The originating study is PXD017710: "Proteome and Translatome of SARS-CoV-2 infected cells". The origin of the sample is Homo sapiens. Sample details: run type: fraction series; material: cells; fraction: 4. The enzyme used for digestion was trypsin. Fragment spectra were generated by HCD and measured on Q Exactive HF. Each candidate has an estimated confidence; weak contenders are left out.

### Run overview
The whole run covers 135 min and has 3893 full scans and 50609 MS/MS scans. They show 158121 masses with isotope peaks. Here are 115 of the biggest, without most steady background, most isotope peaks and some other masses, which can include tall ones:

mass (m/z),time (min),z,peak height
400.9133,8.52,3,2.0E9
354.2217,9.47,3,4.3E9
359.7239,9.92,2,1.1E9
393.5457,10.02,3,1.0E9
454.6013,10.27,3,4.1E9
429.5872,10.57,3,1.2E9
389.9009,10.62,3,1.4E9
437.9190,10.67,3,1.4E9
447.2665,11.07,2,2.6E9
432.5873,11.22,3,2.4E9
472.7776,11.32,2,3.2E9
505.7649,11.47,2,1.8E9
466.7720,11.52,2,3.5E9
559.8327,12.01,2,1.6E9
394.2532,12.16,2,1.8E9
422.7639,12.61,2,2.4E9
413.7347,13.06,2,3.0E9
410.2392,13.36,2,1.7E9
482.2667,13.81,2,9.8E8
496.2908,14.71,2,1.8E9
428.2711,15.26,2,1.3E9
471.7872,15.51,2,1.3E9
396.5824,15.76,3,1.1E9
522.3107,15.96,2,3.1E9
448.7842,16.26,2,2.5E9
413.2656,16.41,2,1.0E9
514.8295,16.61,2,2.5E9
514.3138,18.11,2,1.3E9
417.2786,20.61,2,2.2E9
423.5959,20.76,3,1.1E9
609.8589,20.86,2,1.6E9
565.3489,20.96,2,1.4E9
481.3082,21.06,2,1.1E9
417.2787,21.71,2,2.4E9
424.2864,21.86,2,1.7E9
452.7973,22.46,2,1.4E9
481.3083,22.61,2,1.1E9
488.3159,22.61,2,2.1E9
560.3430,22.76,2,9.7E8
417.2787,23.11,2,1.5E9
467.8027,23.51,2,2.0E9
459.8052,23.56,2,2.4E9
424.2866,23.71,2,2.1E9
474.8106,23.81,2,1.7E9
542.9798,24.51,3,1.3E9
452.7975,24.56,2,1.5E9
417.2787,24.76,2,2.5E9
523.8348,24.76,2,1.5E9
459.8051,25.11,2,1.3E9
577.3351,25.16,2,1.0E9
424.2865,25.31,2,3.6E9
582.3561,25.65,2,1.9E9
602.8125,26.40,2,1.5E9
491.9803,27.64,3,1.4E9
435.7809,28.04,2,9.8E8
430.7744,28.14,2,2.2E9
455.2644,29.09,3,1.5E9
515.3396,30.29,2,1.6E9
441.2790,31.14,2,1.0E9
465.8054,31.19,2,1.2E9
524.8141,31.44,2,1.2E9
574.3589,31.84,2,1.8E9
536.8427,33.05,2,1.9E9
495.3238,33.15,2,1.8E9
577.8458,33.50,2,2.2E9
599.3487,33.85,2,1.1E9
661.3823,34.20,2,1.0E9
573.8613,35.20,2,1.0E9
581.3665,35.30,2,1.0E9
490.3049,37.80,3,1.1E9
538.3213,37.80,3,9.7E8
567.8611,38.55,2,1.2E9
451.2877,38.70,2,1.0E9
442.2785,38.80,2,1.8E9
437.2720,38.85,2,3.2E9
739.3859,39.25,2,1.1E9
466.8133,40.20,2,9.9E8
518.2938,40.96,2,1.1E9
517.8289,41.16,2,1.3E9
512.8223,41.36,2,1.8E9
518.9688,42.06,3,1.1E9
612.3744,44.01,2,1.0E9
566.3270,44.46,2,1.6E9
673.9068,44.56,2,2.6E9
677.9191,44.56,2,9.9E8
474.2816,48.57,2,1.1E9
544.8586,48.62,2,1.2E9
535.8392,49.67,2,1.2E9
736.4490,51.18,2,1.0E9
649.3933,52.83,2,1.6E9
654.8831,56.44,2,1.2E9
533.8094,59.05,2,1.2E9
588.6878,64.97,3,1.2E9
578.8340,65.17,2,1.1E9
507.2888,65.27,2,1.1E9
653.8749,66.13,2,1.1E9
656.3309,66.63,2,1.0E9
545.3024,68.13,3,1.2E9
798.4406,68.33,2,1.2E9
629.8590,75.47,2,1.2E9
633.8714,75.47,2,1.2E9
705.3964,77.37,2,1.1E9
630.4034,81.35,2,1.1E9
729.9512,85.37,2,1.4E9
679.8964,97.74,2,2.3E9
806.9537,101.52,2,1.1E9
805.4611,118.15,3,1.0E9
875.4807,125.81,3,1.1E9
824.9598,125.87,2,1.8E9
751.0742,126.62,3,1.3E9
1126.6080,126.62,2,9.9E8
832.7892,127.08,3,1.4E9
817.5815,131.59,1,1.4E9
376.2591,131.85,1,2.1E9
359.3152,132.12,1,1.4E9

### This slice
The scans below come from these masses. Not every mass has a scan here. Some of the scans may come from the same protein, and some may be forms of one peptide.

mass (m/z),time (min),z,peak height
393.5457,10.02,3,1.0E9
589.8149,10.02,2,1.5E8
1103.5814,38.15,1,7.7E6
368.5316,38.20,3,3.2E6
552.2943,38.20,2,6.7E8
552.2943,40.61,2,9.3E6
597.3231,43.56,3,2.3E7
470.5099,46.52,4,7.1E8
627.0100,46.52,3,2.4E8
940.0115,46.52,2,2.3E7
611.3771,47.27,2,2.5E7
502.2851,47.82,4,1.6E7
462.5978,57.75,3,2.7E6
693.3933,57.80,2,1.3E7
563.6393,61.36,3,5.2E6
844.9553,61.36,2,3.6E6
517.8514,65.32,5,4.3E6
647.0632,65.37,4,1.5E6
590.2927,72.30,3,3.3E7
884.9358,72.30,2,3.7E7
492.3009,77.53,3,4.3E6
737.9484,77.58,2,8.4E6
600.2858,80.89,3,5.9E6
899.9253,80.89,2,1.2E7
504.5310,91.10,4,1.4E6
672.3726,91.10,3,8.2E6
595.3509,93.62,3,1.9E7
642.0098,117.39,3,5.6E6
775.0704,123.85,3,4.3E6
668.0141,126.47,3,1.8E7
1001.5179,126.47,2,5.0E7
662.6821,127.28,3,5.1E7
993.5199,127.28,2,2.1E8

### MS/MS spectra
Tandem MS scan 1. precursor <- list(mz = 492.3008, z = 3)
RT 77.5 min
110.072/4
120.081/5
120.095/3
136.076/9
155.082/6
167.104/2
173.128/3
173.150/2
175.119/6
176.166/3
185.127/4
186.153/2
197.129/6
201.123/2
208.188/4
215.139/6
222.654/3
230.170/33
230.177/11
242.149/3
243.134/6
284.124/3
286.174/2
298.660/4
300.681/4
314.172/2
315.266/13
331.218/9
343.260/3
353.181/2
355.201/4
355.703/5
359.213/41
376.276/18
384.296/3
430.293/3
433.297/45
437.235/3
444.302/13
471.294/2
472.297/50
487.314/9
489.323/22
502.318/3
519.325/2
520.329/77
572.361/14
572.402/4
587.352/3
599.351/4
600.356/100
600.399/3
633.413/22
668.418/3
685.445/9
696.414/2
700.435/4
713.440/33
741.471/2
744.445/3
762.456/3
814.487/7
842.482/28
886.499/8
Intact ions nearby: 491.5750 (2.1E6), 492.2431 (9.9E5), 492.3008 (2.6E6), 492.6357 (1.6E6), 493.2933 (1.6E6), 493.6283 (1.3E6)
Fragment assignments:
* 376.276 = y1
* 433.297 = y2
* 520.329 = y3
* 633.413 = y4
* 762.456 = y5
* 359.213 = b1
* 472.297 = b2
* 600.356 = b3
* 713.440 = b4
* 842.482 = b5
* 502.318 = y3-H2O
* 744.445 = y5-H2O
* 696.414 = b4-NH3
* 331.218 = a1
* 444.302 = a2
* 572.361 = a3
* 685.445 = a4
* 814.487 = a5
* 173.128 = internal IS-CO
* 201.123 = internal IS
* 215.139 = internal LE-CO
* 242.149 = internal IQ
* 243.134 = internal LE
* 230.170 = intact tag
Shortlist:
- (+229.16)-EIQLEISGK(+229.16), 0.99
Protein: Nucleolar complex protein 2 homolog (NOC2L, Q9Y3T9)

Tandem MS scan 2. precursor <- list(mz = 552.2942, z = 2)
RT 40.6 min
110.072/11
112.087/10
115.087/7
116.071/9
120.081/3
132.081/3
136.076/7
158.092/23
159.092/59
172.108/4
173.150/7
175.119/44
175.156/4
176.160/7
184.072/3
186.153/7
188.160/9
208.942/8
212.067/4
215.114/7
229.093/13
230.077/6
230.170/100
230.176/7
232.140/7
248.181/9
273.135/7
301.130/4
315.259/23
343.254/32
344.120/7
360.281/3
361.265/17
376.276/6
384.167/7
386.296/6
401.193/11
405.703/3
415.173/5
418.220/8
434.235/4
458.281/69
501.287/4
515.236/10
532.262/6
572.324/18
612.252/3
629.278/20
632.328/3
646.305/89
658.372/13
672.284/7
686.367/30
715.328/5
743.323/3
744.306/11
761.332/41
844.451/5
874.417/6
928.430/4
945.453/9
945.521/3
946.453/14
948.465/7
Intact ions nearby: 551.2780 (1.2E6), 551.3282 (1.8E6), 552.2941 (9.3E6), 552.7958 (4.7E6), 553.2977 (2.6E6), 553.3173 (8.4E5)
Fragment assignments:
* 175.119 = y1
* 232.140 = y2
* 418.220 = y3
* 532.262 = y4
* 646.305 = y5
* 761.332 = y6
* 343.254 = b1
* 458.281 = b2
* 572.324 = b3
* 686.367 = b4
* 158.092 = y1-NH3
* 215.114 = y2-NH3
* 401.193 = y3-NH3
* 515.236 = y4-NH3
* 629.278 = y5-NH3
* 743.323 = y6-H2O
* 744.306 = y6-NH3
* 315.259 = a1
* 658.372 = a4
* 229.093 = internal NN
* 230.077 = internal DN
* 273.135 = internal NW-CO
* 301.130 = internal NW
* 344.120 = internal DNN
* 415.173 = internal NNW
* 112.087 = immonium R-NH3
* 159.092 = immonium W
* 230.170 = intact tag
Shortlist:
- (+229.16)-LDNNWGR, 0.99
Protein: Galectin-3 (LGALS3, P17931)

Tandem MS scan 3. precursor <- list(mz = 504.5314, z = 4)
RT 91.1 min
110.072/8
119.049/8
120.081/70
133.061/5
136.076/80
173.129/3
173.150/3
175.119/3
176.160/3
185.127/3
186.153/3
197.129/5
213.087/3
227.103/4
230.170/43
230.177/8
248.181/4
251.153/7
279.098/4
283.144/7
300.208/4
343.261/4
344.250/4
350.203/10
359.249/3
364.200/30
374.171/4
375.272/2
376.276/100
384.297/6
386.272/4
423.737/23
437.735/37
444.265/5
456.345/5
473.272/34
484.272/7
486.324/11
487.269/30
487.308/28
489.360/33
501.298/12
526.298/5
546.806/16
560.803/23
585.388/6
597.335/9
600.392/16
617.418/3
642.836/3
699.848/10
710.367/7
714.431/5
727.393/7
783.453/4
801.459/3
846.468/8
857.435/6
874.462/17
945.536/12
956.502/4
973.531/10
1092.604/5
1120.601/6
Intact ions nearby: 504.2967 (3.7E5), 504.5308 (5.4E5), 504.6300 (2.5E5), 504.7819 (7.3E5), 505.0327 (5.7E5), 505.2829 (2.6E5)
Fragment assignments:
* 376.276 = y1
* 489.360 = y2
* 617.418 = y3
* 386.272 = b1
* 501.298 = b2
* 251.153 = b2++
* 727.393 = b4
* 364.200 = b4++
* 874.462 = b5
* 437.735 = b5++
* 973.531 = b6
* 487.269 = b6++
* 1120.601 = b7
* 560.803 = b7++
* 699.848 = b9++
* 359.249 = y1-NH3
* 600.392 = y3-NH3
* 714.431 = y4-H2O
* 484.272 = b2-NH3
* 710.367 = b4-NH3
* 857.435 = b5-NH3
* 956.502 = b6-NH3
* 846.468 = a5
* 945.536 = a6
* 1092.604 = a7
* 213.087 = internal DP
* 227.103 = internal PE
* 279.098 = internal YD
* 374.171 = internal PEF
* 120.081 = immonium F
* 136.076 = immonium Y
* 230.170 = intact tag
Shortlist:
- (+229.16)-RDPEFVFYDQLK(+229.16), 0.99
Protein: BOS complex subunit NCLN (NCLN, Q969V3)

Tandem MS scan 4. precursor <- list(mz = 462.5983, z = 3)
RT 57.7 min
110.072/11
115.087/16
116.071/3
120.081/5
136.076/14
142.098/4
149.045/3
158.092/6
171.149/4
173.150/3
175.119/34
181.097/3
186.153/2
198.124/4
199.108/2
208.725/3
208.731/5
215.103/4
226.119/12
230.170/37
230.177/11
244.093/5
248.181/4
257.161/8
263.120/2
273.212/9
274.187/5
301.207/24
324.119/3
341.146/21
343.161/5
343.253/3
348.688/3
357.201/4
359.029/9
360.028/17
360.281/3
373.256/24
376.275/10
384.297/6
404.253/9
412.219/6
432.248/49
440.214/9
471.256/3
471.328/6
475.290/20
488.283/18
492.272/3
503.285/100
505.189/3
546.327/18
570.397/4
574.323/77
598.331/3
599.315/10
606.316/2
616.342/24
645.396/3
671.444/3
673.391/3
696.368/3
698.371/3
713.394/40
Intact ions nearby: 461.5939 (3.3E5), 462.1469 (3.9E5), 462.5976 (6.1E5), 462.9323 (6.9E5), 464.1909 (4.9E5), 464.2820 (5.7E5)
Fragment assignments:
* 175.119 = y1
* 274.187 = y2
* 373.256 = y3
* 488.283 = y4
* 616.342 = y5
* 713.394 = y6
* 357.201 = y6++
* 301.207 = b1
* 432.248 = b2
* 503.285 = b3
* 574.323 = b4
* 673.391 = b5
* 158.092 = y1-NH3
* 257.161 = y2-NH3
* 471.256 = y4-NH3
* 598.331 = y5-H2O
* 599.315 = y5-NH3
* 696.368 = y6-NH3
* 348.688 = y6-NH3++
* 273.212 = a1
* 404.253 = a2
* 475.290 = a3
* 546.327 = a4
* 645.396 = a5
* 198.124 = internal PQ-CO
* 215.103 = internal DV
* 226.119 = internal PQ
* 244.093 = internal QD
* 341.146 = internal PQD
* 343.161 = internal QDV
* 440.214 = internal VPQD
* 230.170 = intact tag
Shortlist:
- (+229.16)-AMAAVPQDVVR, 0.99
Protein: BOS complex subunit NCLN (NCLN, Q969V3)

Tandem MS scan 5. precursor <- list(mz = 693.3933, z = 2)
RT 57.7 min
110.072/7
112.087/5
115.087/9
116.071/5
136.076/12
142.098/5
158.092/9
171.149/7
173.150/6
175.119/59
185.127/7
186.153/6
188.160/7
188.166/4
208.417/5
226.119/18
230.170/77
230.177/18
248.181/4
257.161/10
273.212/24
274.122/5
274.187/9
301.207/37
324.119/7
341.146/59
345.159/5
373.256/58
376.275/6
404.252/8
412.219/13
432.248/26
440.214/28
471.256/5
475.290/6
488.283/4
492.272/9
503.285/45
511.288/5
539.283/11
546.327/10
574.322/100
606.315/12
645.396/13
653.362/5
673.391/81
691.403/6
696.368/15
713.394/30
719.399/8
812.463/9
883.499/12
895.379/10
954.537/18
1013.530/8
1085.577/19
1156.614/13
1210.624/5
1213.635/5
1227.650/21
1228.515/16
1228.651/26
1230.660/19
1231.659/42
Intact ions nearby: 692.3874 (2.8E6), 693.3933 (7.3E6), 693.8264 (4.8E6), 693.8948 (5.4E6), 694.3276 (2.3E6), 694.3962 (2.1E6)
The same neutral mass as scan 4, in a different charge state and at about the same time. Shared peaks include that scan's b3, b4, b5, y1, y2, y3, y4 and y6.
Fragment assignments:
* 175.119 = y1
* 274.187 = y2
* 373.256 = y3
* 488.283 = y4
* 713.394 = y6
* 812.463 = y7
* 883.499 = y8
* 954.537 = y9
* 1085.577 = y10
* 301.207 = b1
* 432.248 = b2
* 503.285 = b3
* 574.322 = b4
* 673.391 = b5
* 1013.530 = b8
* 158.092 = y1-NH3
* 257.161 = y2-NH3
* 471.256 = y4-NH3
* 696.368 = y6-NH3
* 273.212 = a1
* 404.252 = a2
* 475.290 = a3
* 546.327 = a4
* 645.396 = a5
* 226.119 = internal PQ
* 274.122 = internal MAA
* 341.146 = internal PQD
* 440.214 = internal VPQD
* 539.283 = internal PQDVV
* 112.087 = immonium R-NH3
* 230.170 = intact tag
Shortlist:
- (+229.16)-AMAAVPQDVVR, 0.99
Protein: BOS complex subunit NCLN (NCLN, Q969V3)

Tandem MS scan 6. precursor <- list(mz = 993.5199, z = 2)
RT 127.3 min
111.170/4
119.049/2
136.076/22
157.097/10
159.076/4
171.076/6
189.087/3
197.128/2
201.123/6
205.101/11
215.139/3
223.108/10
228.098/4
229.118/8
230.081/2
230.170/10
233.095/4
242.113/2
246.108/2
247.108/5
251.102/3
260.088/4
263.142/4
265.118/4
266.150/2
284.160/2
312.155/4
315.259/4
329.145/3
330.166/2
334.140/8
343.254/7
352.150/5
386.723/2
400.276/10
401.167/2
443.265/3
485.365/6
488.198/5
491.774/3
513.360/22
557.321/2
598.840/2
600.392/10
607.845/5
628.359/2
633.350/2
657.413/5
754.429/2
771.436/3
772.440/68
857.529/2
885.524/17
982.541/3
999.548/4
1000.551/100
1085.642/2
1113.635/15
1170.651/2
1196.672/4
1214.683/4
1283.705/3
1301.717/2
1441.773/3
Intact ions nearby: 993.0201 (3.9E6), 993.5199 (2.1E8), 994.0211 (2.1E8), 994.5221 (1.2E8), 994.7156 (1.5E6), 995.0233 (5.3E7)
Fragment assignments:
* 263.142 = y2
* 343.254 = b1
* 400.276 = b2
* 513.360 = b3
* 600.392 = b4
* 657.413 = b5
* 772.440 = b6
* 885.524 = b7
* 1000.551 = b8
* 1113.635 = b9
* 1214.683 = b10
* 1301.717 = b11
* 754.429 = b6-H2O
* 982.541 = b8-H2O
* 1196.672 = b10-H2O
* 1283.705 = b11-H2O
* 1441.773 = b13-H2O
* 315.259 = a1
* 485.365 = a3
* 857.529 = a7
* 1085.642 = a9
* 159.076 = internal SA
* 171.076 = internal TS-H2O
* 189.087 = internal TS
* 197.128 = internal LT-H2O
* 201.123 = internal IS
* 205.101 = internal TM-CO
* 215.139 = internal LT
* 223.108 = internal SY-CO
* 228.098 = internal SAS-H2O
* 229.118 = internal DI
* 233.095 = internal TM
* 246.108 = internal SAS
* 247.108 = internal YT-H2O
* 251.102 = internal SY
* 260.088 = internal SGD
* 265.118 = internal YT
* 312.155 = internal DLT-H2O
* 330.166 = internal DLT
* 334.140 = internal SYT-H2O
* 352.150 = internal SYT
* 401.167 = internal GDID
* 136.076 = immonium Y
* 230.170 = intact tag
Shortlist:
- (+229.16)-LGISGDIDLTSASYTMI, 0.99
Protein: Galectin-3 (LGALS3, P17931)

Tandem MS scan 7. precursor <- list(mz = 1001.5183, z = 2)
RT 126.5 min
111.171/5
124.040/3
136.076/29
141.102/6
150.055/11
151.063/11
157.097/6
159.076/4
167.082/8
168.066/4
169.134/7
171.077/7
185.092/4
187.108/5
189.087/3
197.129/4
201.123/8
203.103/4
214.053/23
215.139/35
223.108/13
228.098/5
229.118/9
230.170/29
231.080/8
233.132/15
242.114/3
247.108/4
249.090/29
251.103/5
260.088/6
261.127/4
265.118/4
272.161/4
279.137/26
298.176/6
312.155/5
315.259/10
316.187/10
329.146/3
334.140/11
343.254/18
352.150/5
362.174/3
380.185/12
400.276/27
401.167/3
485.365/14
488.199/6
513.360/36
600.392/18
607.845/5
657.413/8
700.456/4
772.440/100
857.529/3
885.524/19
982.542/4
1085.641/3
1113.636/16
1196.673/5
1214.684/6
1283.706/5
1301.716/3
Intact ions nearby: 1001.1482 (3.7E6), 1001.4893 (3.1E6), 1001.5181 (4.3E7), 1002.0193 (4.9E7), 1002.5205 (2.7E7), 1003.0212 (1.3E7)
Against scan 6, this peptide measures about 16.00 Da heavier. Shared peaks include that scan's b3, b4, b5, b6, b7, b9, b10 and b11. Shifted by that mass: scan 6's y2 to 279.137.
Fragment assignments:
* 279.137 = y2
* 380.185 = y3
* 343.254 = b1
* 400.276 = b2
* 513.360 = b3
* 600.392 = b4
* 657.413 = b5
* 772.440 = b6
* 885.524 = b7
* 1113.636 = b9
* 1214.684 = b10
* 1301.716 = b11
* 215.139 = y2-CH4SO
* 261.127 = y2-H2O
* 316.187 = y3-CH4SO
* 362.174 = y3-H2O
* 982.542 = b8-H2O
* 1196.673 = b10-H2O
* 1283.706 = b11-H2O
* 315.259 = a1
* 485.365 = a3
* 857.529 = a7
* 1085.641 = a9
* 159.076 = internal SA
* 171.077 = internal TS-H2O
* 189.087 = internal TS
* 201.123 = internal IS
* 223.108 = internal SY-CO
* 229.118 = internal DI
* 231.080 = internal TM(+15.99)-H2O
* 247.108 = internal YT-H2O
* 249.090 = internal TM(+15.99)
* 251.103 = internal SY
* 260.088 = internal SGD
* 265.118 = internal YT
* 334.140 = internal SYT-H2O
* 352.150 = internal SYT
* 401.167 = internal GDID
* 136.076 = immonium Y
* 230.170 = intact tag
Shortlist:
- (+229.16)-LGISGDIDLTSASYTM(+15.99)I, 0.99
Protein: Galectin-3 (LGALS3, P17931)

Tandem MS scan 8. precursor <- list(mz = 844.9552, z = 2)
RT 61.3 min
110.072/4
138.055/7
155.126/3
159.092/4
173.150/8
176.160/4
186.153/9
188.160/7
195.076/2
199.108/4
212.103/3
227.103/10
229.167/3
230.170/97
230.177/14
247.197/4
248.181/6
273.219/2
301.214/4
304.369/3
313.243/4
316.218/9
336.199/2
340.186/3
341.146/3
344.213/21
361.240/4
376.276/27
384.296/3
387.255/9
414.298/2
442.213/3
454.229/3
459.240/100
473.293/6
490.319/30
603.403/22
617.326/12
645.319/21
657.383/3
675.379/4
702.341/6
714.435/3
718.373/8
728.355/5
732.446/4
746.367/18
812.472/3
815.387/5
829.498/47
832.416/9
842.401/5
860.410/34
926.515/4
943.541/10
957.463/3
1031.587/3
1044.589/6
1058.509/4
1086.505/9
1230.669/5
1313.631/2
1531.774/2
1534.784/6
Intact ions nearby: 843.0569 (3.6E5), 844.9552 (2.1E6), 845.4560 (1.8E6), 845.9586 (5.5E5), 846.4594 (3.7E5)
Fragment assignments:
* 376.276 = y1
* 490.319 = y2
* 603.403 = y3
* 732.446 = y4
* 829.498 = y5
* 943.541 = y6
* 1044.589 = y7
* 1230.669 = y8
* 344.213 = b1
* 459.240 = b2
* 645.319 = b3
* 746.367 = b4
* 860.410 = b5
* 957.463 = b6
* 1086.505 = b7
* 1313.631 = b9
* 473.293 = y2-NH3
* 714.435 = y4-H2O
* 812.472 = y5-NH3
* 926.515 = y6-NH3
* 442.213 = b2-NH3
* 728.355 = b4-H2O
* 842.401 = b5-H2O
* 316.218 = a1
* 617.326 = a3
* 718.373 = a4
* 832.416 = a5
* 1058.509 = a7
* 199.108 = internal PE-CO
* 212.103 = internal NP
* 227.103 = internal PE
* 340.186 = internal PEI
* 341.146 = internal NPE
* 454.229 = internal NPEI
* 159.092 = immonium W
* 230.170 = intact tag
Shortlist:
- (+229.16)-NDWTNPEINK(+229.16), 0.99
Protein: ER membrane protein complex subunit 8 (EMC8, O43402)

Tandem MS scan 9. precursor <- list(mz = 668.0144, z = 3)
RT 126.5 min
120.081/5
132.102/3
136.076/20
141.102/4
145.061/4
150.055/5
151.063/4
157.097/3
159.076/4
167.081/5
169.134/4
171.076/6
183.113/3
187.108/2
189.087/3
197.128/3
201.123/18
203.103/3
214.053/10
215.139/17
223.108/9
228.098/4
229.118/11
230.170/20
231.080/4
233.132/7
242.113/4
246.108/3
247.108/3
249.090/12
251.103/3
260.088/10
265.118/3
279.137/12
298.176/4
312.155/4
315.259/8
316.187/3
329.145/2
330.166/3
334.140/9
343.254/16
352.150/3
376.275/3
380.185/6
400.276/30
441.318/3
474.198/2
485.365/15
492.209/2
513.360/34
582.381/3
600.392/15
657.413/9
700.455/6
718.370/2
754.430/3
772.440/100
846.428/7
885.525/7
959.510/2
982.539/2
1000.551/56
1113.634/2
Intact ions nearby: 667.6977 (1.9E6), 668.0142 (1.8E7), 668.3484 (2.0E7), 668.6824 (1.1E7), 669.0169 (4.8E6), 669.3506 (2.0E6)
The same neutral mass as scan 7, in a different charge state and at about the same time. The peaks in common include scan 7's b3, b4, b5, b6, b7, b9, y2 and y3.
Fragment assignments:
* 132.102 = y1
* 279.137 = y2
* 380.185 = y3
* 343.254 = b1
* 400.276 = b2
* 513.360 = b3
* 600.392 = b4
* 657.413 = b5
* 772.440 = b6
* 885.525 = b7
* 1000.551 = b8
* 1113.634 = b9
* 215.139 = y2-CH4SO
* 316.187 = y3-CH4SO
* 582.381 = b4-H2O
* 754.430 = b6-H2O
* 982.539 = b8-H2O
* 315.259 = a1
* 485.365 = a3
* 145.061 = internal SG
* 159.076 = internal SA
* 171.076 = internal TS-H2O
* 183.113 = internal IS-H2O
* 189.087 = internal TS
* 201.123 = internal IS
* 223.108 = internal SY-CO
* 228.098 = internal SAS-H2O
* 229.118 = internal DI
* 231.080 = internal TM(+15.99)-H2O
* 246.108 = internal SAS
* 247.108 = internal YT-H2O
* 249.090 = internal TM(+15.99)
* 251.103 = internal SY
* 260.088 = internal SGD
* 265.118 = internal YT
* 312.155 = internal DLT-H2O
* 330.166 = internal DLT
* 334.140 = internal SYT-H2O
* 352.150 = internal SYT
* 136.076 = immonium Y
* 230.170 = intact tag
Shortlist:
- (+229.16)-LGISGDIDLTSASYTM(+15.99)I, 0.99
Protein: Galectin-3 (LGALS3, P17931)

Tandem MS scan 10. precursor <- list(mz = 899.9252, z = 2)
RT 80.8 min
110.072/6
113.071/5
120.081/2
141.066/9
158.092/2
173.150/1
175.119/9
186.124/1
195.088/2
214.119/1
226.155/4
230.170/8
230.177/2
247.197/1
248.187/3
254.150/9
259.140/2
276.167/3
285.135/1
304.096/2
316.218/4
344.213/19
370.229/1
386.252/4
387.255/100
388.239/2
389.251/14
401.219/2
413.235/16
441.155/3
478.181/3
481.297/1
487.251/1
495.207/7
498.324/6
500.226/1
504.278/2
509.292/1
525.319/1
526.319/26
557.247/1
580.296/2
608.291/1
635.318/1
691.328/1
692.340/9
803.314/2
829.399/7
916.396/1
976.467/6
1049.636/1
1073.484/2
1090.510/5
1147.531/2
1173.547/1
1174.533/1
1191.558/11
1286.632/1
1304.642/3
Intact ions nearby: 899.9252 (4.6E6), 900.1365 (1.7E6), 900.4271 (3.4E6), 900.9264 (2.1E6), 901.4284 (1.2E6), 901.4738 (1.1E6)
Fragment assignments:
* 175.119 = y1
* 276.167 = y2
* 389.251 = y3
* 504.278 = y4
* 635.318 = y5
* 692.340 = y6
* 829.399 = y7
* 976.467 = y8
* 1090.510 = y9
* 1191.558 = y10
* 1304.642 = y11
* 344.213 = b1
* 495.207 = b2
* 608.291 = b3
* 158.092 = y1-NH3
* 259.140 = y2-NH3
* 487.251 = y4-NH3
* 1073.484 = y9-NH3
* 1173.547 = y10-H2O
* 1174.533 = y10-NH3
* 1286.632 = y11-H2O
* 478.181 = b2-NH3
* 691.328 = b4-H2O
* 316.218 = a1
* 580.296 = a3
* 304.096 = internal GMD
* 441.155 = internal HGMD
* 500.226 = internal TNFH
* 110.072 = immonium H
* 120.081 = immonium F
* 230.170 = intact tag
Shortlist:
- (+229.16)-NC(+47.98)LTNFHGMDLTR, 0.90
Protein: Small ribosomal subunit protein eS1 (RPS3A, P61247)

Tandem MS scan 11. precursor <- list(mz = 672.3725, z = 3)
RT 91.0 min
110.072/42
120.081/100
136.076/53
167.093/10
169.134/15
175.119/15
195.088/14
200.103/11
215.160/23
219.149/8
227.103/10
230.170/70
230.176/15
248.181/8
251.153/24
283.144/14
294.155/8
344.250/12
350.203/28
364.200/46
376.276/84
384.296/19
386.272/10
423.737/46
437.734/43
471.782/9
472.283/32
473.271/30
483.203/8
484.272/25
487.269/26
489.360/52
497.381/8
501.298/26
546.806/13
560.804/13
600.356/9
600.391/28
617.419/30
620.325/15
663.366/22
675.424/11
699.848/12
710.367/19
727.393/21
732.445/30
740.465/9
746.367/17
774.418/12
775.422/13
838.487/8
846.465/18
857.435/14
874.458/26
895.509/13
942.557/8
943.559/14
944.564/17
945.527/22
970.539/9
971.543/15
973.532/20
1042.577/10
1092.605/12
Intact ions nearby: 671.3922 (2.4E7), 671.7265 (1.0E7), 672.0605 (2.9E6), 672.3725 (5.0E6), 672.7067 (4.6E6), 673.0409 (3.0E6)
Same neutral mass as scan 3, at another charge and at about the same time. Recurring here: that scan's b5++, b6, b6++, b7++, b9++, y1, y2 and y3.
Fragment assignments:
* 376.276 = y1
* 489.360 = y2
* 617.419 = y3
* 732.445 = y4
* 895.509 = y5
* 1042.577 = y6
* 386.272 = b1
* 501.298 = b2
* 251.153 = b2++
* 727.393 = b4
* 364.200 = b4++
* 874.458 = b5
* 437.734 = b5++
* 973.532 = b6
* 487.269 = b6++
* 560.804 = b7++
* 699.848 = b9++
* 600.391 = y3-NH3
* 484.272 = b2-NH3
* 710.367 = b4-NH3
* 857.435 = b5-NH3
* 846.465 = a5
* 227.103 = internal PE
* 120.081 = immonium F
* 136.076 = immonium Y
* 230.170 = intact tag
Shortlist:
- (+229.16)-RDPEFVFYDQLK(+229.16), 0.99
Protein: BOS complex subunit NCLN (NCLN, Q969V3)

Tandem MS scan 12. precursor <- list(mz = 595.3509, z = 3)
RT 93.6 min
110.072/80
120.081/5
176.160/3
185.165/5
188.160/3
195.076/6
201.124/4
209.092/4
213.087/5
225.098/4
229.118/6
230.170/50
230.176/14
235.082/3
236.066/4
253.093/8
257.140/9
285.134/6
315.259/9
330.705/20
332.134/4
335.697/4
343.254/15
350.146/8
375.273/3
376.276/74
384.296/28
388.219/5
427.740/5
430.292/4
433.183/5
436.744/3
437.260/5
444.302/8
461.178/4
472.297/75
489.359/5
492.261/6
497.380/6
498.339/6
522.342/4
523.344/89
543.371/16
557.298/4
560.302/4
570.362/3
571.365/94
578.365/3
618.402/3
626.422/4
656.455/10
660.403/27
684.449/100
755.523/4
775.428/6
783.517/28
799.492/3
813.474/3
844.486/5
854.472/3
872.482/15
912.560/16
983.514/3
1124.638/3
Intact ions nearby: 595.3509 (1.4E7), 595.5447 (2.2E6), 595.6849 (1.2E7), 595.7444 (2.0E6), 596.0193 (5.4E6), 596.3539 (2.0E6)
Fragment assignments:
* 376.276 = y1
* 523.344 = y2
* 660.403 = y3
* 330.705 = y3++
* 775.428 = y4
* 388.219 = y4++
* 872.482 = y5
* 436.744 = y5++
* 343.254 = b1
* 472.297 = b2
* 571.365 = b3
* 684.449 = b4
* 783.517 = b5
* 912.560 = b6
* 1124.638 = b8
* 854.472 = y5-H2O
* 427.740 = y5-H2O++
* 983.514 = y6-H2O
* 492.261 = y6-H2O++
* 315.259 = a1
* 444.302 = a2
* 543.371 = a3
* 656.455 = a4
* 755.523 = a5
* 201.124 = internal Q(+0.98)V-CO
* 213.087 = internal PD
* 225.098 = internal DH-CO
* 229.118 = internal Q(+0.98)V
* 253.093 = internal DH
* 257.140 = internal HF-CO
* 285.134 = internal HF
* 350.146 = internal PDH
* 110.072 = immonium H
* 120.081 = immonium F
* 230.170 = intact tag
Shortlist:
- (+229.16)-IQ(+0.98)VLVEPDHFK(+229.16), 0.99
Protein: Galectin-3 (LGALS3, P17931)

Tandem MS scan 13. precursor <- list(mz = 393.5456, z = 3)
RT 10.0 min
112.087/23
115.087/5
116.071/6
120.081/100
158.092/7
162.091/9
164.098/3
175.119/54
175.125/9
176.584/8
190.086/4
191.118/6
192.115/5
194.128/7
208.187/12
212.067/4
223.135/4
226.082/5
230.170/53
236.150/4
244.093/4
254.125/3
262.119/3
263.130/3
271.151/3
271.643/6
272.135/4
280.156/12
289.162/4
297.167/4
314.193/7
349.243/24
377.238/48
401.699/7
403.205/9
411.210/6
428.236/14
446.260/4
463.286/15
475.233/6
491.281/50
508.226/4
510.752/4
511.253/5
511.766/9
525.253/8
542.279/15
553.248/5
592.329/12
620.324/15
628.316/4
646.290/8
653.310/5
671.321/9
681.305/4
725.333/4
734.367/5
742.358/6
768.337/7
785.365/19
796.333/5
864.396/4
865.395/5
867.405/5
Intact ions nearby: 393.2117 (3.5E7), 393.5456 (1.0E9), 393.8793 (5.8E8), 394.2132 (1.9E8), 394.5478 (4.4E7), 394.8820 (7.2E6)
Fragment assignments:
* 175.119 = y1
* 223.135 = y3++
* 280.156 = y4++
* 401.699 = y6++
* 377.238 = b1
* 491.281 = b2
* 620.324 = b3
* 734.367 = b4
* 158.092 = y1-NH3
* 314.193 = y2-NH3
* 428.236 = y3-NH3
* 542.279 = y4-NH3
* 271.643 = y4-NH3++
* 671.321 = y5-NH3
* 785.365 = y6-NH3
* 349.243 = a1
* 463.286 = a2
* 592.329 = a3
* 226.082 = internal NE-H2O
* 244.093 = internal NE
* 271.151 = internal NR
* 112.087 = immonium R-NH3
* 120.081 = immonium F
* 230.170 = intact tag
Shortlist:
- (+229.16)-FNENNRR, 0.98
Protein: Galectin-3 (LGALS3, P17931)

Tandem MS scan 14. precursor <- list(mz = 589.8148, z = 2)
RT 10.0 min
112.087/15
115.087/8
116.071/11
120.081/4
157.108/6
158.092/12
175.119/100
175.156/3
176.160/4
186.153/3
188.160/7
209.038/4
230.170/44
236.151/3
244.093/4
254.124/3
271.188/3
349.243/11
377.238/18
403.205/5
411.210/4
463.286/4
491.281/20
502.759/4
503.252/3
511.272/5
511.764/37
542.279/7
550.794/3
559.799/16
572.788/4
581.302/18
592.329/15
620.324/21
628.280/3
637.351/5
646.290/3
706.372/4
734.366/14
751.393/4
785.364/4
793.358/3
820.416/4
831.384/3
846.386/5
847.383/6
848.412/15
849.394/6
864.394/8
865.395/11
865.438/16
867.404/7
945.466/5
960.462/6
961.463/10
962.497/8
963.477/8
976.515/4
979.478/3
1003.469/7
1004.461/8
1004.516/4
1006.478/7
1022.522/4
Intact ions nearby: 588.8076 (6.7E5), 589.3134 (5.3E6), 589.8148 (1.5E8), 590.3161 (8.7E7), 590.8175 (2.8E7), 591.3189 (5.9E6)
The same neutral mass as scan 13, in a different charge state and at about the same time. Recurring here: scan 13's b1, b2, b3, b4 and y1.
Fragment assignments:
* 175.119 = y1
* 377.238 = b1
* 491.281 = b2
* 620.324 = b3
* 734.366 = b4
* 848.412 = b5
* 1004.516 = b6
* 502.759 = b6++
* 157.108 = y1-H2O
* 158.092 = y1-NH3
* 542.279 = y4-NH3
* 785.364 = y6-NH3
* 831.384 = b5-NH3
* 349.243 = a1
* 463.286 = a2
* 592.329 = a3
* 706.372 = a4
* 820.416 = a5
* 976.515 = a6
* 581.302 = prec-NH3++
* 244.093 = internal NE
* 112.087 = immonium R-NH3
* 120.081 = immonium F
* 230.170 = intact tag
Shortlist:
- (+229.16)-FNENNRR, 0.98
Protein: Galectin-3 (LGALS3, P17931)

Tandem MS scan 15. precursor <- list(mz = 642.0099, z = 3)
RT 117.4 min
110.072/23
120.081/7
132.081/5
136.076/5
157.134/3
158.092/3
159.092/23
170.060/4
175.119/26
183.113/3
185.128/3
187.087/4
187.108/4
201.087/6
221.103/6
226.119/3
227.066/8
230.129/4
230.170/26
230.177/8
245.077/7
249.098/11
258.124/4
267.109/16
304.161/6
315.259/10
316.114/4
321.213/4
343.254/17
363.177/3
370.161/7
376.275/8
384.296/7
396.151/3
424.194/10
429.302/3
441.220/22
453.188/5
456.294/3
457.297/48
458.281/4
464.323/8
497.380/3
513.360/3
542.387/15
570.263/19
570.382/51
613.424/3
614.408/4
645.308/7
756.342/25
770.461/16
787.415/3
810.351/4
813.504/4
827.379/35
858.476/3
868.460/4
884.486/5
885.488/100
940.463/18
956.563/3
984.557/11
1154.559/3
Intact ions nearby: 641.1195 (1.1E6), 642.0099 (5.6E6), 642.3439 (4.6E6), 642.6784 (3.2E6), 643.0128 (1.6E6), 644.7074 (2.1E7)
Fragment assignments:
* 175.119 = y1
* 304.161 = y2
* 441.220 = y3
* 570.263 = y4
* 756.342 = y5
* 827.379 = y6
* 940.463 = y7
* 1154.559 = y9
* 343.254 = b1
* 457.297 = b2
* 570.382 = b3
* 770.461 = b5
* 885.488 = b6
* 984.557 = b7
* 158.092 = y1-NH3
* 424.194 = y3-NH3
* 370.161 = y5-NH3++
* 810.351 = y6-NH3
* 868.460 = b6-NH3
* 315.259 = a1
* 429.302 = a2
* 542.387 = a3
* 956.563 = a7
* 157.134 = internal LA-CO
* 185.128 = internal LA
* 201.087 = internal AE
* 227.066 = internal ED-H2O
* 230.129 = internal AW-CO
* 245.077 = internal ED
* 249.098 = internal EH-H2O
* 258.124 = internal AW
* 267.109 = internal EH
* 316.114 = internal AED
* 396.151 = internal EHE
* 453.188 = internal WEH
* 110.072 = immonium H
* 159.092 = immonium W
* 230.170 = intact tag
Shortlist:
- (+229.16)-INLAEDVLAWEHER, 0.99
Protein: BOS complex subunit NCLN (NCLN, Q969V3)

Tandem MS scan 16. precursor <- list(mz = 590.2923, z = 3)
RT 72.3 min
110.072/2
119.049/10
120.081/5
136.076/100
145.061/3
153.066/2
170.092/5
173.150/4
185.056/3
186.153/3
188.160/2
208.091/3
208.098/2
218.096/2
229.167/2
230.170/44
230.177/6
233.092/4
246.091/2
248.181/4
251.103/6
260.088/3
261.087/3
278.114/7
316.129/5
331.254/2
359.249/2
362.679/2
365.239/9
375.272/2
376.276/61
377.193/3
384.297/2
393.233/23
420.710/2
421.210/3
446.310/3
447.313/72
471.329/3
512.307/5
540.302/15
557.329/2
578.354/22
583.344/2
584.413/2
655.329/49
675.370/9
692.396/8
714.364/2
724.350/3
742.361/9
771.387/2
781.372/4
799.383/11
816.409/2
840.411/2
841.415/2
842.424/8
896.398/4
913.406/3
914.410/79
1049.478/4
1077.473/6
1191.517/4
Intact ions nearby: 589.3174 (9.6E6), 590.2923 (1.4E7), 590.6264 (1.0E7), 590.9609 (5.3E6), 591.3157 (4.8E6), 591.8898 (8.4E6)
Fragment assignments:
* 376.276 = y1
* 447.313 = y2
* 578.354 = y3
* 692.396 = y4
* 393.233 = b1
* 540.302 = b2
* 655.329 = b3
* 742.361 = b4
* 799.383 = b5
* 914.410 = b6
* 1077.473 = b7
* 1191.517 = b8
* 359.249 = y1-NH3
* 675.370 = y4-NH3
* 724.350 = b4-H2O
* 781.372 = b5-H2O
* 896.398 = b6-H2O
* 365.239 = a1
* 512.307 = a2
* 714.364 = a4
* 771.387 = a5
* 1049.478 = a7
* 145.061 = internal SG
* 218.096 = internal NM-CO
* 246.091 = internal NM
* 260.088 = internal DSG
* 278.114 = internal YN
* 120.081 = immonium F
* 136.076 = immonium Y
* 230.170 = intact tag
Shortlist:
- (+229.16)-YFDSGDYNMAK(+229.16), 0.99
Protein: Alpha-endosulfine (ENSA, O43768) (or a close relative)

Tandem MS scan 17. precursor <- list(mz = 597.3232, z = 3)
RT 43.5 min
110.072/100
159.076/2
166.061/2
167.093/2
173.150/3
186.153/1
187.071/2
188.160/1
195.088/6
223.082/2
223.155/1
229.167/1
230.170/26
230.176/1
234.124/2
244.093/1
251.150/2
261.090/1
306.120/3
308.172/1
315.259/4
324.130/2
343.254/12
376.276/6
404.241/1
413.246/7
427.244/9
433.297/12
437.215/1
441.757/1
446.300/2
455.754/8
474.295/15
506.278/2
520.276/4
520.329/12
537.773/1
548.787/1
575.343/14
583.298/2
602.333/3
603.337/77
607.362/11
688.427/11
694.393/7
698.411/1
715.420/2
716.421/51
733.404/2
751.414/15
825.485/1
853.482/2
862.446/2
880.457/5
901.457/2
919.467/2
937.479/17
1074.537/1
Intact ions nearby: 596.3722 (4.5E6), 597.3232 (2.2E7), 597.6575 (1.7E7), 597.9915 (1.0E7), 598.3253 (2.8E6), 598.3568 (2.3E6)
Fragment assignments:
* 376.276 = y1
* 433.297 = y2
* 520.329 = y3
* 607.362 = y4
* 694.393 = y5
* 751.414 = y6
* 880.457 = y7
* 937.479 = y8
* 1074.537 = y9
* 537.773 = y9++
* 343.254 = b1
* 474.295 = b2
* 603.337 = b3
* 716.421 = b4
* 853.482 = b5
* 427.244 = b5++
* 455.754 = b6++
* 520.276 = b7++
* 548.787 = b8++
* 733.404 = y6-H2O
* 862.446 = y7-H2O
* 919.467 = y8-H2O
* 698.411 = b4-H2O
* 583.298 = b9-H2O++
* 315.259 = a1
* 446.300 = a2
* 575.343 = a3
* 688.427 = a4
* 825.485 = a5
* 159.076 = internal GE-CO
* 167.093 = internal HG-CO
* 187.071 = internal GE
* 195.088 = internal HG
* 223.155 = internal LH-CO
* 244.093 = internal GEG
* 251.150 = internal LH
* 261.090 = internal ME
* 306.120 = internal HGE-H2O
* 308.172 = internal LHG
* 324.130 = internal HGE
* 437.215 = internal ELHG
* 110.072 = immonium H
* 230.170 = intact tag
Shortlist:
- (+229.16)-LMELHGEGSSSGK(+229.16), 0.99
Protein: Small ribosomal subunit protein eS1 (RPS3A, P61247)

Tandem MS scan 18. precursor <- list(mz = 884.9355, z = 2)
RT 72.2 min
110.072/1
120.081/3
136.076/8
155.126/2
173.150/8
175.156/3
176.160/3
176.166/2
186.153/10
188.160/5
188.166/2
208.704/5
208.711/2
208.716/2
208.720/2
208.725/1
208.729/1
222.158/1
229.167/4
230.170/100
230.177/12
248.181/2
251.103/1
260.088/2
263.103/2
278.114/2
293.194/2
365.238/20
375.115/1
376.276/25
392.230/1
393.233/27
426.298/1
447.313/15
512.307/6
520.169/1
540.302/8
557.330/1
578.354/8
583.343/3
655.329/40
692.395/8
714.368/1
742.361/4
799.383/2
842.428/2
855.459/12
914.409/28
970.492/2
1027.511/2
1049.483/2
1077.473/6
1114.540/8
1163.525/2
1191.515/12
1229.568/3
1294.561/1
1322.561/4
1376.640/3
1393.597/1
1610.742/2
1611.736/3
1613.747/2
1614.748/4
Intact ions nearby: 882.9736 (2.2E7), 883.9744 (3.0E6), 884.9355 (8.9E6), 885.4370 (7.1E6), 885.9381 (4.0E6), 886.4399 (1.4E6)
The same neutral mass as scan 16, at another charge and at about the same time. The peaks in common include that scan's b5, b6, b7, b8, y1, y2, y3 and y4.
Fragment assignments:
* 376.276 = y1
* 447.313 = y2
* 578.354 = y3
* 692.395 = y4
* 855.459 = y5
* 970.492 = y6
* 1027.511 = y7
* 1114.540 = y8
* 1229.568 = y9
* 1376.640 = y10
* 393.233 = b1
* 540.302 = b2
* 655.329 = b3
* 742.361 = b4
* 799.383 = b5
* 914.409 = b6
* 1077.473 = b7
* 1191.515 = b8
* 1322.561 = b9
* 1393.597 = b10
* 365.238 = a1
* 512.307 = a2
* 714.368 = a4
* 1049.483 = a7
* 1163.525 = a8
* 1294.561 = a9
* 260.088 = internal DSG
* 263.103 = internal FD
* 278.114 = internal YN
* 375.115 = internal DSGD
* 120.081 = immonium F
* 136.076 = immonium Y
* 230.170 = intact tag
Shortlist:
- (+229.16)-YFDSGDYNMAK(+229.16), 0.99
Protein: Alpha-endosulfine (ENSA, O43768) (or a close relative)

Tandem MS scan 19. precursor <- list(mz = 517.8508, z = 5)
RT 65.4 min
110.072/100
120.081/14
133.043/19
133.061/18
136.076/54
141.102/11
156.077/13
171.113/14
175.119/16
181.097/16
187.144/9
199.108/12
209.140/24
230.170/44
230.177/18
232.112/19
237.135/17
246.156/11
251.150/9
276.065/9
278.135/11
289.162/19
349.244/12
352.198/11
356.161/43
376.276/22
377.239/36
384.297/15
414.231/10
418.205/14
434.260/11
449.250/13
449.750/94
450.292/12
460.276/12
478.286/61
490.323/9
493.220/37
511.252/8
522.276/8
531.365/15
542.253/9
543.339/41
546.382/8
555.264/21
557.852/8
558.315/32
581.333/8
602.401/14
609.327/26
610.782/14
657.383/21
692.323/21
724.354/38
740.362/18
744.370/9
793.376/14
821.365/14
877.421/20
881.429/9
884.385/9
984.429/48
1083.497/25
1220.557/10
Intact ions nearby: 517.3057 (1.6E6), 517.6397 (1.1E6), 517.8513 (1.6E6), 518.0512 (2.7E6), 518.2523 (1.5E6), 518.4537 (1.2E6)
Fragment assignments:
* 175.119 = y1
* 289.162 = y2
* 418.205 = y3
* 555.264 = y4
* 278.135 = y4++
* 692.323 = y5
* 821.365 = y6
* 984.429 = y7
* 1083.497 = y8
* 542.253 = y8++
* 1220.557 = y9
* 610.782 = y9++
* 511.252 = y12+++
* 377.239 = b1
* 478.286 = b2
* 609.327 = b3
* 724.354 = b4
* 884.385 = b5
* 793.376 = y13-NH3++
* 460.276 = b2-H2O
* 349.244 = a1
* 450.292 = a2
* 581.333 = a3
* 171.113 = internal VA
* 181.097 = internal PT-H2O
* 199.108 = internal PT
* 209.140 = internal HV-CO
* 237.135 = internal HV
* 251.150 = internal IH
* 276.065 = internal DC(+57.02)
* 352.198 = internal TIH
* 449.250 = internal PTIH
* 110.072 = immonium H
* 120.081 = immonium F
* 133.043 = immonium C(cam)
* 136.076 = immonium Y
* 230.170 = intact tag
Shortlist:
- (+229.16)-FTMDC(+57.02)VAPTIHVYEHHENR, 0.99
Protein: ER membrane protein complex subunit 8 (EMC8, O43402)

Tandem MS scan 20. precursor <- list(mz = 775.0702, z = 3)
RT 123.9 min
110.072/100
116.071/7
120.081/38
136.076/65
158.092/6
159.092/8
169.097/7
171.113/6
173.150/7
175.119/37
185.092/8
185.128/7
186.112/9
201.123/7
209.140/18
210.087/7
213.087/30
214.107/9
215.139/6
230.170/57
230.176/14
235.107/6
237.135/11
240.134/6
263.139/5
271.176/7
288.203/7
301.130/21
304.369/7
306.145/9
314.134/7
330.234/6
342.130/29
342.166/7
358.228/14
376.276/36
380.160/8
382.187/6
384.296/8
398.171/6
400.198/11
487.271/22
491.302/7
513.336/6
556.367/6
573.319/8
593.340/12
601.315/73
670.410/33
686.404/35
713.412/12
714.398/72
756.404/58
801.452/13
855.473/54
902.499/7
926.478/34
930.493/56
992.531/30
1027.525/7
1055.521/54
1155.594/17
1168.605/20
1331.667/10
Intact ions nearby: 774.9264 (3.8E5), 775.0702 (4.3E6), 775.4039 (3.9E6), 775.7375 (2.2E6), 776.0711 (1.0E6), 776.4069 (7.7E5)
Fragment assignments:
* 175.119 = y1
* 288.203 = y2
* 593.340 = y5
* 756.404 = y6
* 855.473 = y7
* 992.531 = y8
* 1155.594 = y9
* 358.228 = b1
* 487.271 = b2
* 601.315 = b3
* 714.398 = b4
* 926.478 = b6
* 1055.521 = b7
* 1168.605 = b8
* 1331.667 = b9
* 158.092 = y1-NH3
* 271.176 = y2-NH3
* 330.234 = a1
* 573.319 = a3
* 686.404 = a4
* 1027.525 = a7
* 185.092 = internal PD-CO
* 185.128 = internal AL
* 209.140 = internal HV-CO
* 213.087 = internal PD
* 235.107 = internal SF
* 237.135 = internal HV
* 263.139 = internal VY
* 301.130 = internal YH
* 306.145 = internal SFA
* 342.130 = internal PDE
* 380.160 = internal YSF-H2O
* 398.171 = internal YSF
* 400.198 = internal YHV
* 110.072 = immonium H
* 120.081 = immonium F
* 136.076 = immonium Y
* 230.170 = intact tag
Shortlist:
- (+229.16)-QENLPDEIYHVYSFALR, 0.99
Protein: N-terminal Xaa-Pro-Lys N-methyltransferase 1 (NTMT1, Q9BV86)

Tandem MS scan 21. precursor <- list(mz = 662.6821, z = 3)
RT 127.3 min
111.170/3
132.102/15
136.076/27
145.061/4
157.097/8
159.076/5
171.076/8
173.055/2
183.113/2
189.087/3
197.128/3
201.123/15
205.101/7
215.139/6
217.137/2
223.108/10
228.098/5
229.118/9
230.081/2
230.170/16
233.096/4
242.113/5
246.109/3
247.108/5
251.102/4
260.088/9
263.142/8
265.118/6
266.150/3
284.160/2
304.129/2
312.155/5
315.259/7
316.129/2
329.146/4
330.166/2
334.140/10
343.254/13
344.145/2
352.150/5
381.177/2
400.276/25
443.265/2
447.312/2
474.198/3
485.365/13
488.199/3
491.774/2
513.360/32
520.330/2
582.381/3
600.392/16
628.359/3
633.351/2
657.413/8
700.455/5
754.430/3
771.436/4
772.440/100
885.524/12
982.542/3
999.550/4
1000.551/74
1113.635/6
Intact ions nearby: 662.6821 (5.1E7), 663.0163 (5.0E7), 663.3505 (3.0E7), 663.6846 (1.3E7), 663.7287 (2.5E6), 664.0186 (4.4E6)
Same neutral mass as scan 6, in a different charge state and at about the same time. Recurring here: that scan's b3, b4, b5, b6, b7, b8, b9 and y2.
Fragment assignments:
* 132.102 = y1
* 263.142 = y2
* 343.254 = b1
* 400.276 = b2
* 513.360 = b3
* 600.392 = b4
* 657.413 = b5
* 772.440 = b6
* 885.524 = b7
* 1000.551 = b8
* 1113.635 = b9
* 582.381 = b4-H2O
* 754.430 = b6-H2O
* 982.542 = b8-H2O
* 315.259 = a1
* 485.365 = a3
* 145.061 = internal SG
* 159.076 = internal SA
* 171.076 = internal TS-H2O
* 173.055 = internal GD
* 183.113 = internal IS-H2O
* 189.087 = internal TS
* 197.128 = internal LT-H2O
* 201.123 = internal IS
* 205.101 = internal TM-CO
* 215.139 = internal LT
* 223.108 = internal SY-CO
* 228.098 = internal SAS-H2O
* 229.118 = internal DI
* 233.096 = internal TM
* 246.109 = internal SAS
* 247.108 = internal YT-H2O
* 251.102 = internal SY
* 260.088 = internal SGD
* 265.118 = internal YT
* 312.155 = internal DLT-H2O
* 330.166 = internal DLT
* 334.140 = internal SYT-H2O
* 344.145 = internal DID
* 352.150 = internal SYT
* 136.076 = immonium Y
* 230.170 = intact tag
Shortlist:
- (+229.16)-LGISGDIDLTSASYTMI, 0.99
Protein: Galectin-3 (LGALS3, P17931)

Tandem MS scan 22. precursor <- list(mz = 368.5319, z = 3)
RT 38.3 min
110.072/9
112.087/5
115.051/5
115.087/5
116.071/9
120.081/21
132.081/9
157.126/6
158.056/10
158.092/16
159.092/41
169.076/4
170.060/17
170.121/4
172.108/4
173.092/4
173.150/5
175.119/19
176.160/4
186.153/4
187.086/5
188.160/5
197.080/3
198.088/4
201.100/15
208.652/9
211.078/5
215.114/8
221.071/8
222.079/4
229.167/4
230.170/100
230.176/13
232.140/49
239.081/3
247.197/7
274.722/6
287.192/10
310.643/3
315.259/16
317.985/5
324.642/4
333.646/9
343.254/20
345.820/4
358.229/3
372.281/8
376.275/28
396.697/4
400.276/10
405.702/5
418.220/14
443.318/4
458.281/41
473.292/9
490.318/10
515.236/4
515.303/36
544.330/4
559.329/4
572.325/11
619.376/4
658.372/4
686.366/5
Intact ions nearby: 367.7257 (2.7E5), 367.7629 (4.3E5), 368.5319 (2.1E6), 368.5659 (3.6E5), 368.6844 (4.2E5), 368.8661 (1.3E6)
Same neutral mass as scan 2, at another charge, but 2 min earlier. Recurring here: that scan's b1, b2, b3, b4, y1, y2 and y3.
Fragment assignments:
* 175.119 = y1
* 232.140 = y2
* 418.220 = y3
* 343.254 = b1
* 458.281 = b2
* 572.325 = b3
* 686.366 = b4
* 158.092 = y1-NH3
* 215.114 = y2-NH3
* 201.100 = y3-NH3++
* 515.236 = y4-NH3
* 315.259 = a1
* 544.330 = a3
* 658.372 = a4
* 112.087 = immonium R-NH3
* 159.092 = immonium W
* 230.170 = intact tag
Shortlist:
- (+229.16)-LDNNWGR, 0.98
Protein: Galectin-3 (LGALS3, P17931)

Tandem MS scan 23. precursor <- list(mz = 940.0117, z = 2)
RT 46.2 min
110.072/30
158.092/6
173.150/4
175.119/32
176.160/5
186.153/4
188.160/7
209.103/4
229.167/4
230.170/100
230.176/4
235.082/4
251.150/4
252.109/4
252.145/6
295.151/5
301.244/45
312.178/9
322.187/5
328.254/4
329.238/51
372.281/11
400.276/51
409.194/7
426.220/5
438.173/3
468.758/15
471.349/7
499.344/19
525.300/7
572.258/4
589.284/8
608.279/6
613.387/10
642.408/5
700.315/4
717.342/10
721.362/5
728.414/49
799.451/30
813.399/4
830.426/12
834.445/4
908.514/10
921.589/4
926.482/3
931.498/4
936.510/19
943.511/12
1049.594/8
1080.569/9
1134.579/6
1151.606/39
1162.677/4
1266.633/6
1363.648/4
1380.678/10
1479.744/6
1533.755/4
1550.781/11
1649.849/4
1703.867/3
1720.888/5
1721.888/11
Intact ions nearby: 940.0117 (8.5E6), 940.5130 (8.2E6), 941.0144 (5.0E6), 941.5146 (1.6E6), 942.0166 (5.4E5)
Fragment assignments:
* 175.119 = y1
* 312.178 = y2
* 426.220 = y3
* 589.284 = y4
* 717.342 = y5
* 830.426 = y6
* 943.511 = y7
* 1080.569 = y8
* 1151.606 = y9
* 1266.633 = y10
* 1380.678 = y11
* 1479.744 = y12
* 1550.781 = y13
* 329.238 = b1
* 400.276 = b2
* 499.344 = b3
* 613.387 = b4
* 728.414 = b5
* 799.451 = b6
* 936.510 = b7
* 468.758 = b7++
* 1049.594 = b8
* 525.300 = b8++
* 1162.677 = b9
* 158.092 = y1-NH3
* 295.151 = y2-NH3
* 409.194 = y3-NH3
* 572.258 = y4-NH3
* 700.315 = y5-NH3
* 813.399 = y6-NH3
* 926.482 = y7-NH3
* 1134.579 = y9-NH3
* 1363.648 = y11-NH3
* 1533.755 = y13-NH3
* 301.244 = a1
* 372.281 = a2
* 471.349 = a3
* 908.514 = a7
* 931.498 = prec-NH3++
* 209.103 = internal AH
* 251.150 = internal HL
* 252.109 = internal NH
* 322.187 = internal AHL
* 438.173 = internal NDAH
* 110.072 = immonium H
* 230.170 = intact tag
Shortlist:
- (+229.16)-VAVNDAHLLQYNHR, 0.99
Protein: Galectin-3 (LGALS3, P17931)

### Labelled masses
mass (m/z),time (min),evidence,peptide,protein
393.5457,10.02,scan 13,(+229.16)-FNENNRR,LGALS3
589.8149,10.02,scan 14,(+229.16)-FNENNRR,LGALS3
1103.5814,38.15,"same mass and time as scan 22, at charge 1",(+229.16)-LDNNWGR,LGALS3
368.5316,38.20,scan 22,(+229.16)-LDNNWGR,LGALS3
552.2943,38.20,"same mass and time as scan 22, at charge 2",(+229.16)-LDNNWGR,LGALS3
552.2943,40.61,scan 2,(+229.16)-LDNNWGR,LGALS3
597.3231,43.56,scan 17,(+229.16)-LMELHGEGSSSGK(+229.16),RPS3A
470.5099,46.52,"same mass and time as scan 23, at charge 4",(+229.16)-VAVNDAHLLQYNHR,LGALS3
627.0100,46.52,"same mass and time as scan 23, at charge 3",(+229.16)-VAVNDAHLLQYNHR,LGALS3
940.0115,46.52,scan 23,(+229.16)-VAVNDAHLLQYNHR,LGALS3
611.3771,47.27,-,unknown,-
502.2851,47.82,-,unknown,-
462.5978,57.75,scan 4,(+229.16)-AMAAVPQDVVR,NCLN
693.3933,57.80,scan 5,(+229.16)-AMAAVPQDVVR,NCLN
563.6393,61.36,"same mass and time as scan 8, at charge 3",(+229.16)-NDWTNPEINK(+229.16),EMC8
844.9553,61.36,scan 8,(+229.16)-NDWTNPEINK(+229.16),EMC8
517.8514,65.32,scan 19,(+229.16)-FTMDC(+57.02)VAPTIHVYEHHENR,EMC8
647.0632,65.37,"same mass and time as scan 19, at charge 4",(+229.16)-FTMDC(+57.02)VAPTIHVYEHHENR,EMC8
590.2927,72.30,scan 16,(+229.16)-YFDSGDYNMAK(+229.16),ENSA (or a close relative)
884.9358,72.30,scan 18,(+229.16)-YFDSGDYNMAK(+229.16),ENSA (or a close relative)
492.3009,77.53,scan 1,(+229.16)-EIQLEISGK(+229.16),NOC2L
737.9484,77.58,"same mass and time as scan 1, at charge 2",(+229.16)-EIQLEISGK(+229.16),NOC2L
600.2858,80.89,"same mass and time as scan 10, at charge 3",(+229.16)-NC(+47.98)LTNFHGMDLTR,RPS3A
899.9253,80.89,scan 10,(+229.16)-NC(+47.98)LTNFHGMDLTR,RPS3A
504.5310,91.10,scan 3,(+229.16)-RDPEFVFYDQLK(+229.16),NCLN
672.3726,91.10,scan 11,(+229.16)-RDPEFVFYDQLK(+229.16),NCLN
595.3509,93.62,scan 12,(+229.16)-IQ(+0.98)VLVEPDHFK(+229.16),LGALS3
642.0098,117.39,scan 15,(+229.16)-INLAEDVLAWEHER,NCLN
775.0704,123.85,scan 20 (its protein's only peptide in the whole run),(+229.16)-QENLPDEIYHVYSFALR,NTMT1 (rests on one peptide)
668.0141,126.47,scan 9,(+229.16)-LGISGDIDLTSASYTM(+15.99)I,LGALS3
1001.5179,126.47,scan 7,(+229.16)-LGISGDIDLTSASYTM(+15.99)I,LGALS3
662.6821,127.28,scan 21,(+229.16)-LGISGDIDLTSASYTMI,LGALS3
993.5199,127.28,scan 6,(+229.16)-LGISGDIDLTSASYTMI,LGALS3

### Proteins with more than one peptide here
- Scans 2, 6, 7, 9, 12, 13, 14, 21, 22 and 23: 5 peptides of Galectin-3 (LGALS3, P17931). These scans cover residues 163-169, 177-183, 200-224 and 234-250 of its 250 residues.
- Scans 3, 4, 5, 11 and 15: 3 peptides of BOS complex subunit NCLN (NCLN, Q969V3). These scans cover residues 115-125, 361-374 and 500-511 of its 563 residues.
- Scans 8 and 19: 2 peptides of ER membrane protein complex subunit 8 (EMC8, O43402). These scans cover residues 132-150 and 195-204 of its 210 residues.
- Scans 10 and 17: 2 peptides of Small ribosomal subunit protein eS1 (RPS3A, P61247). These scans cover residues 95-107 and 228-240 of its 264 residues.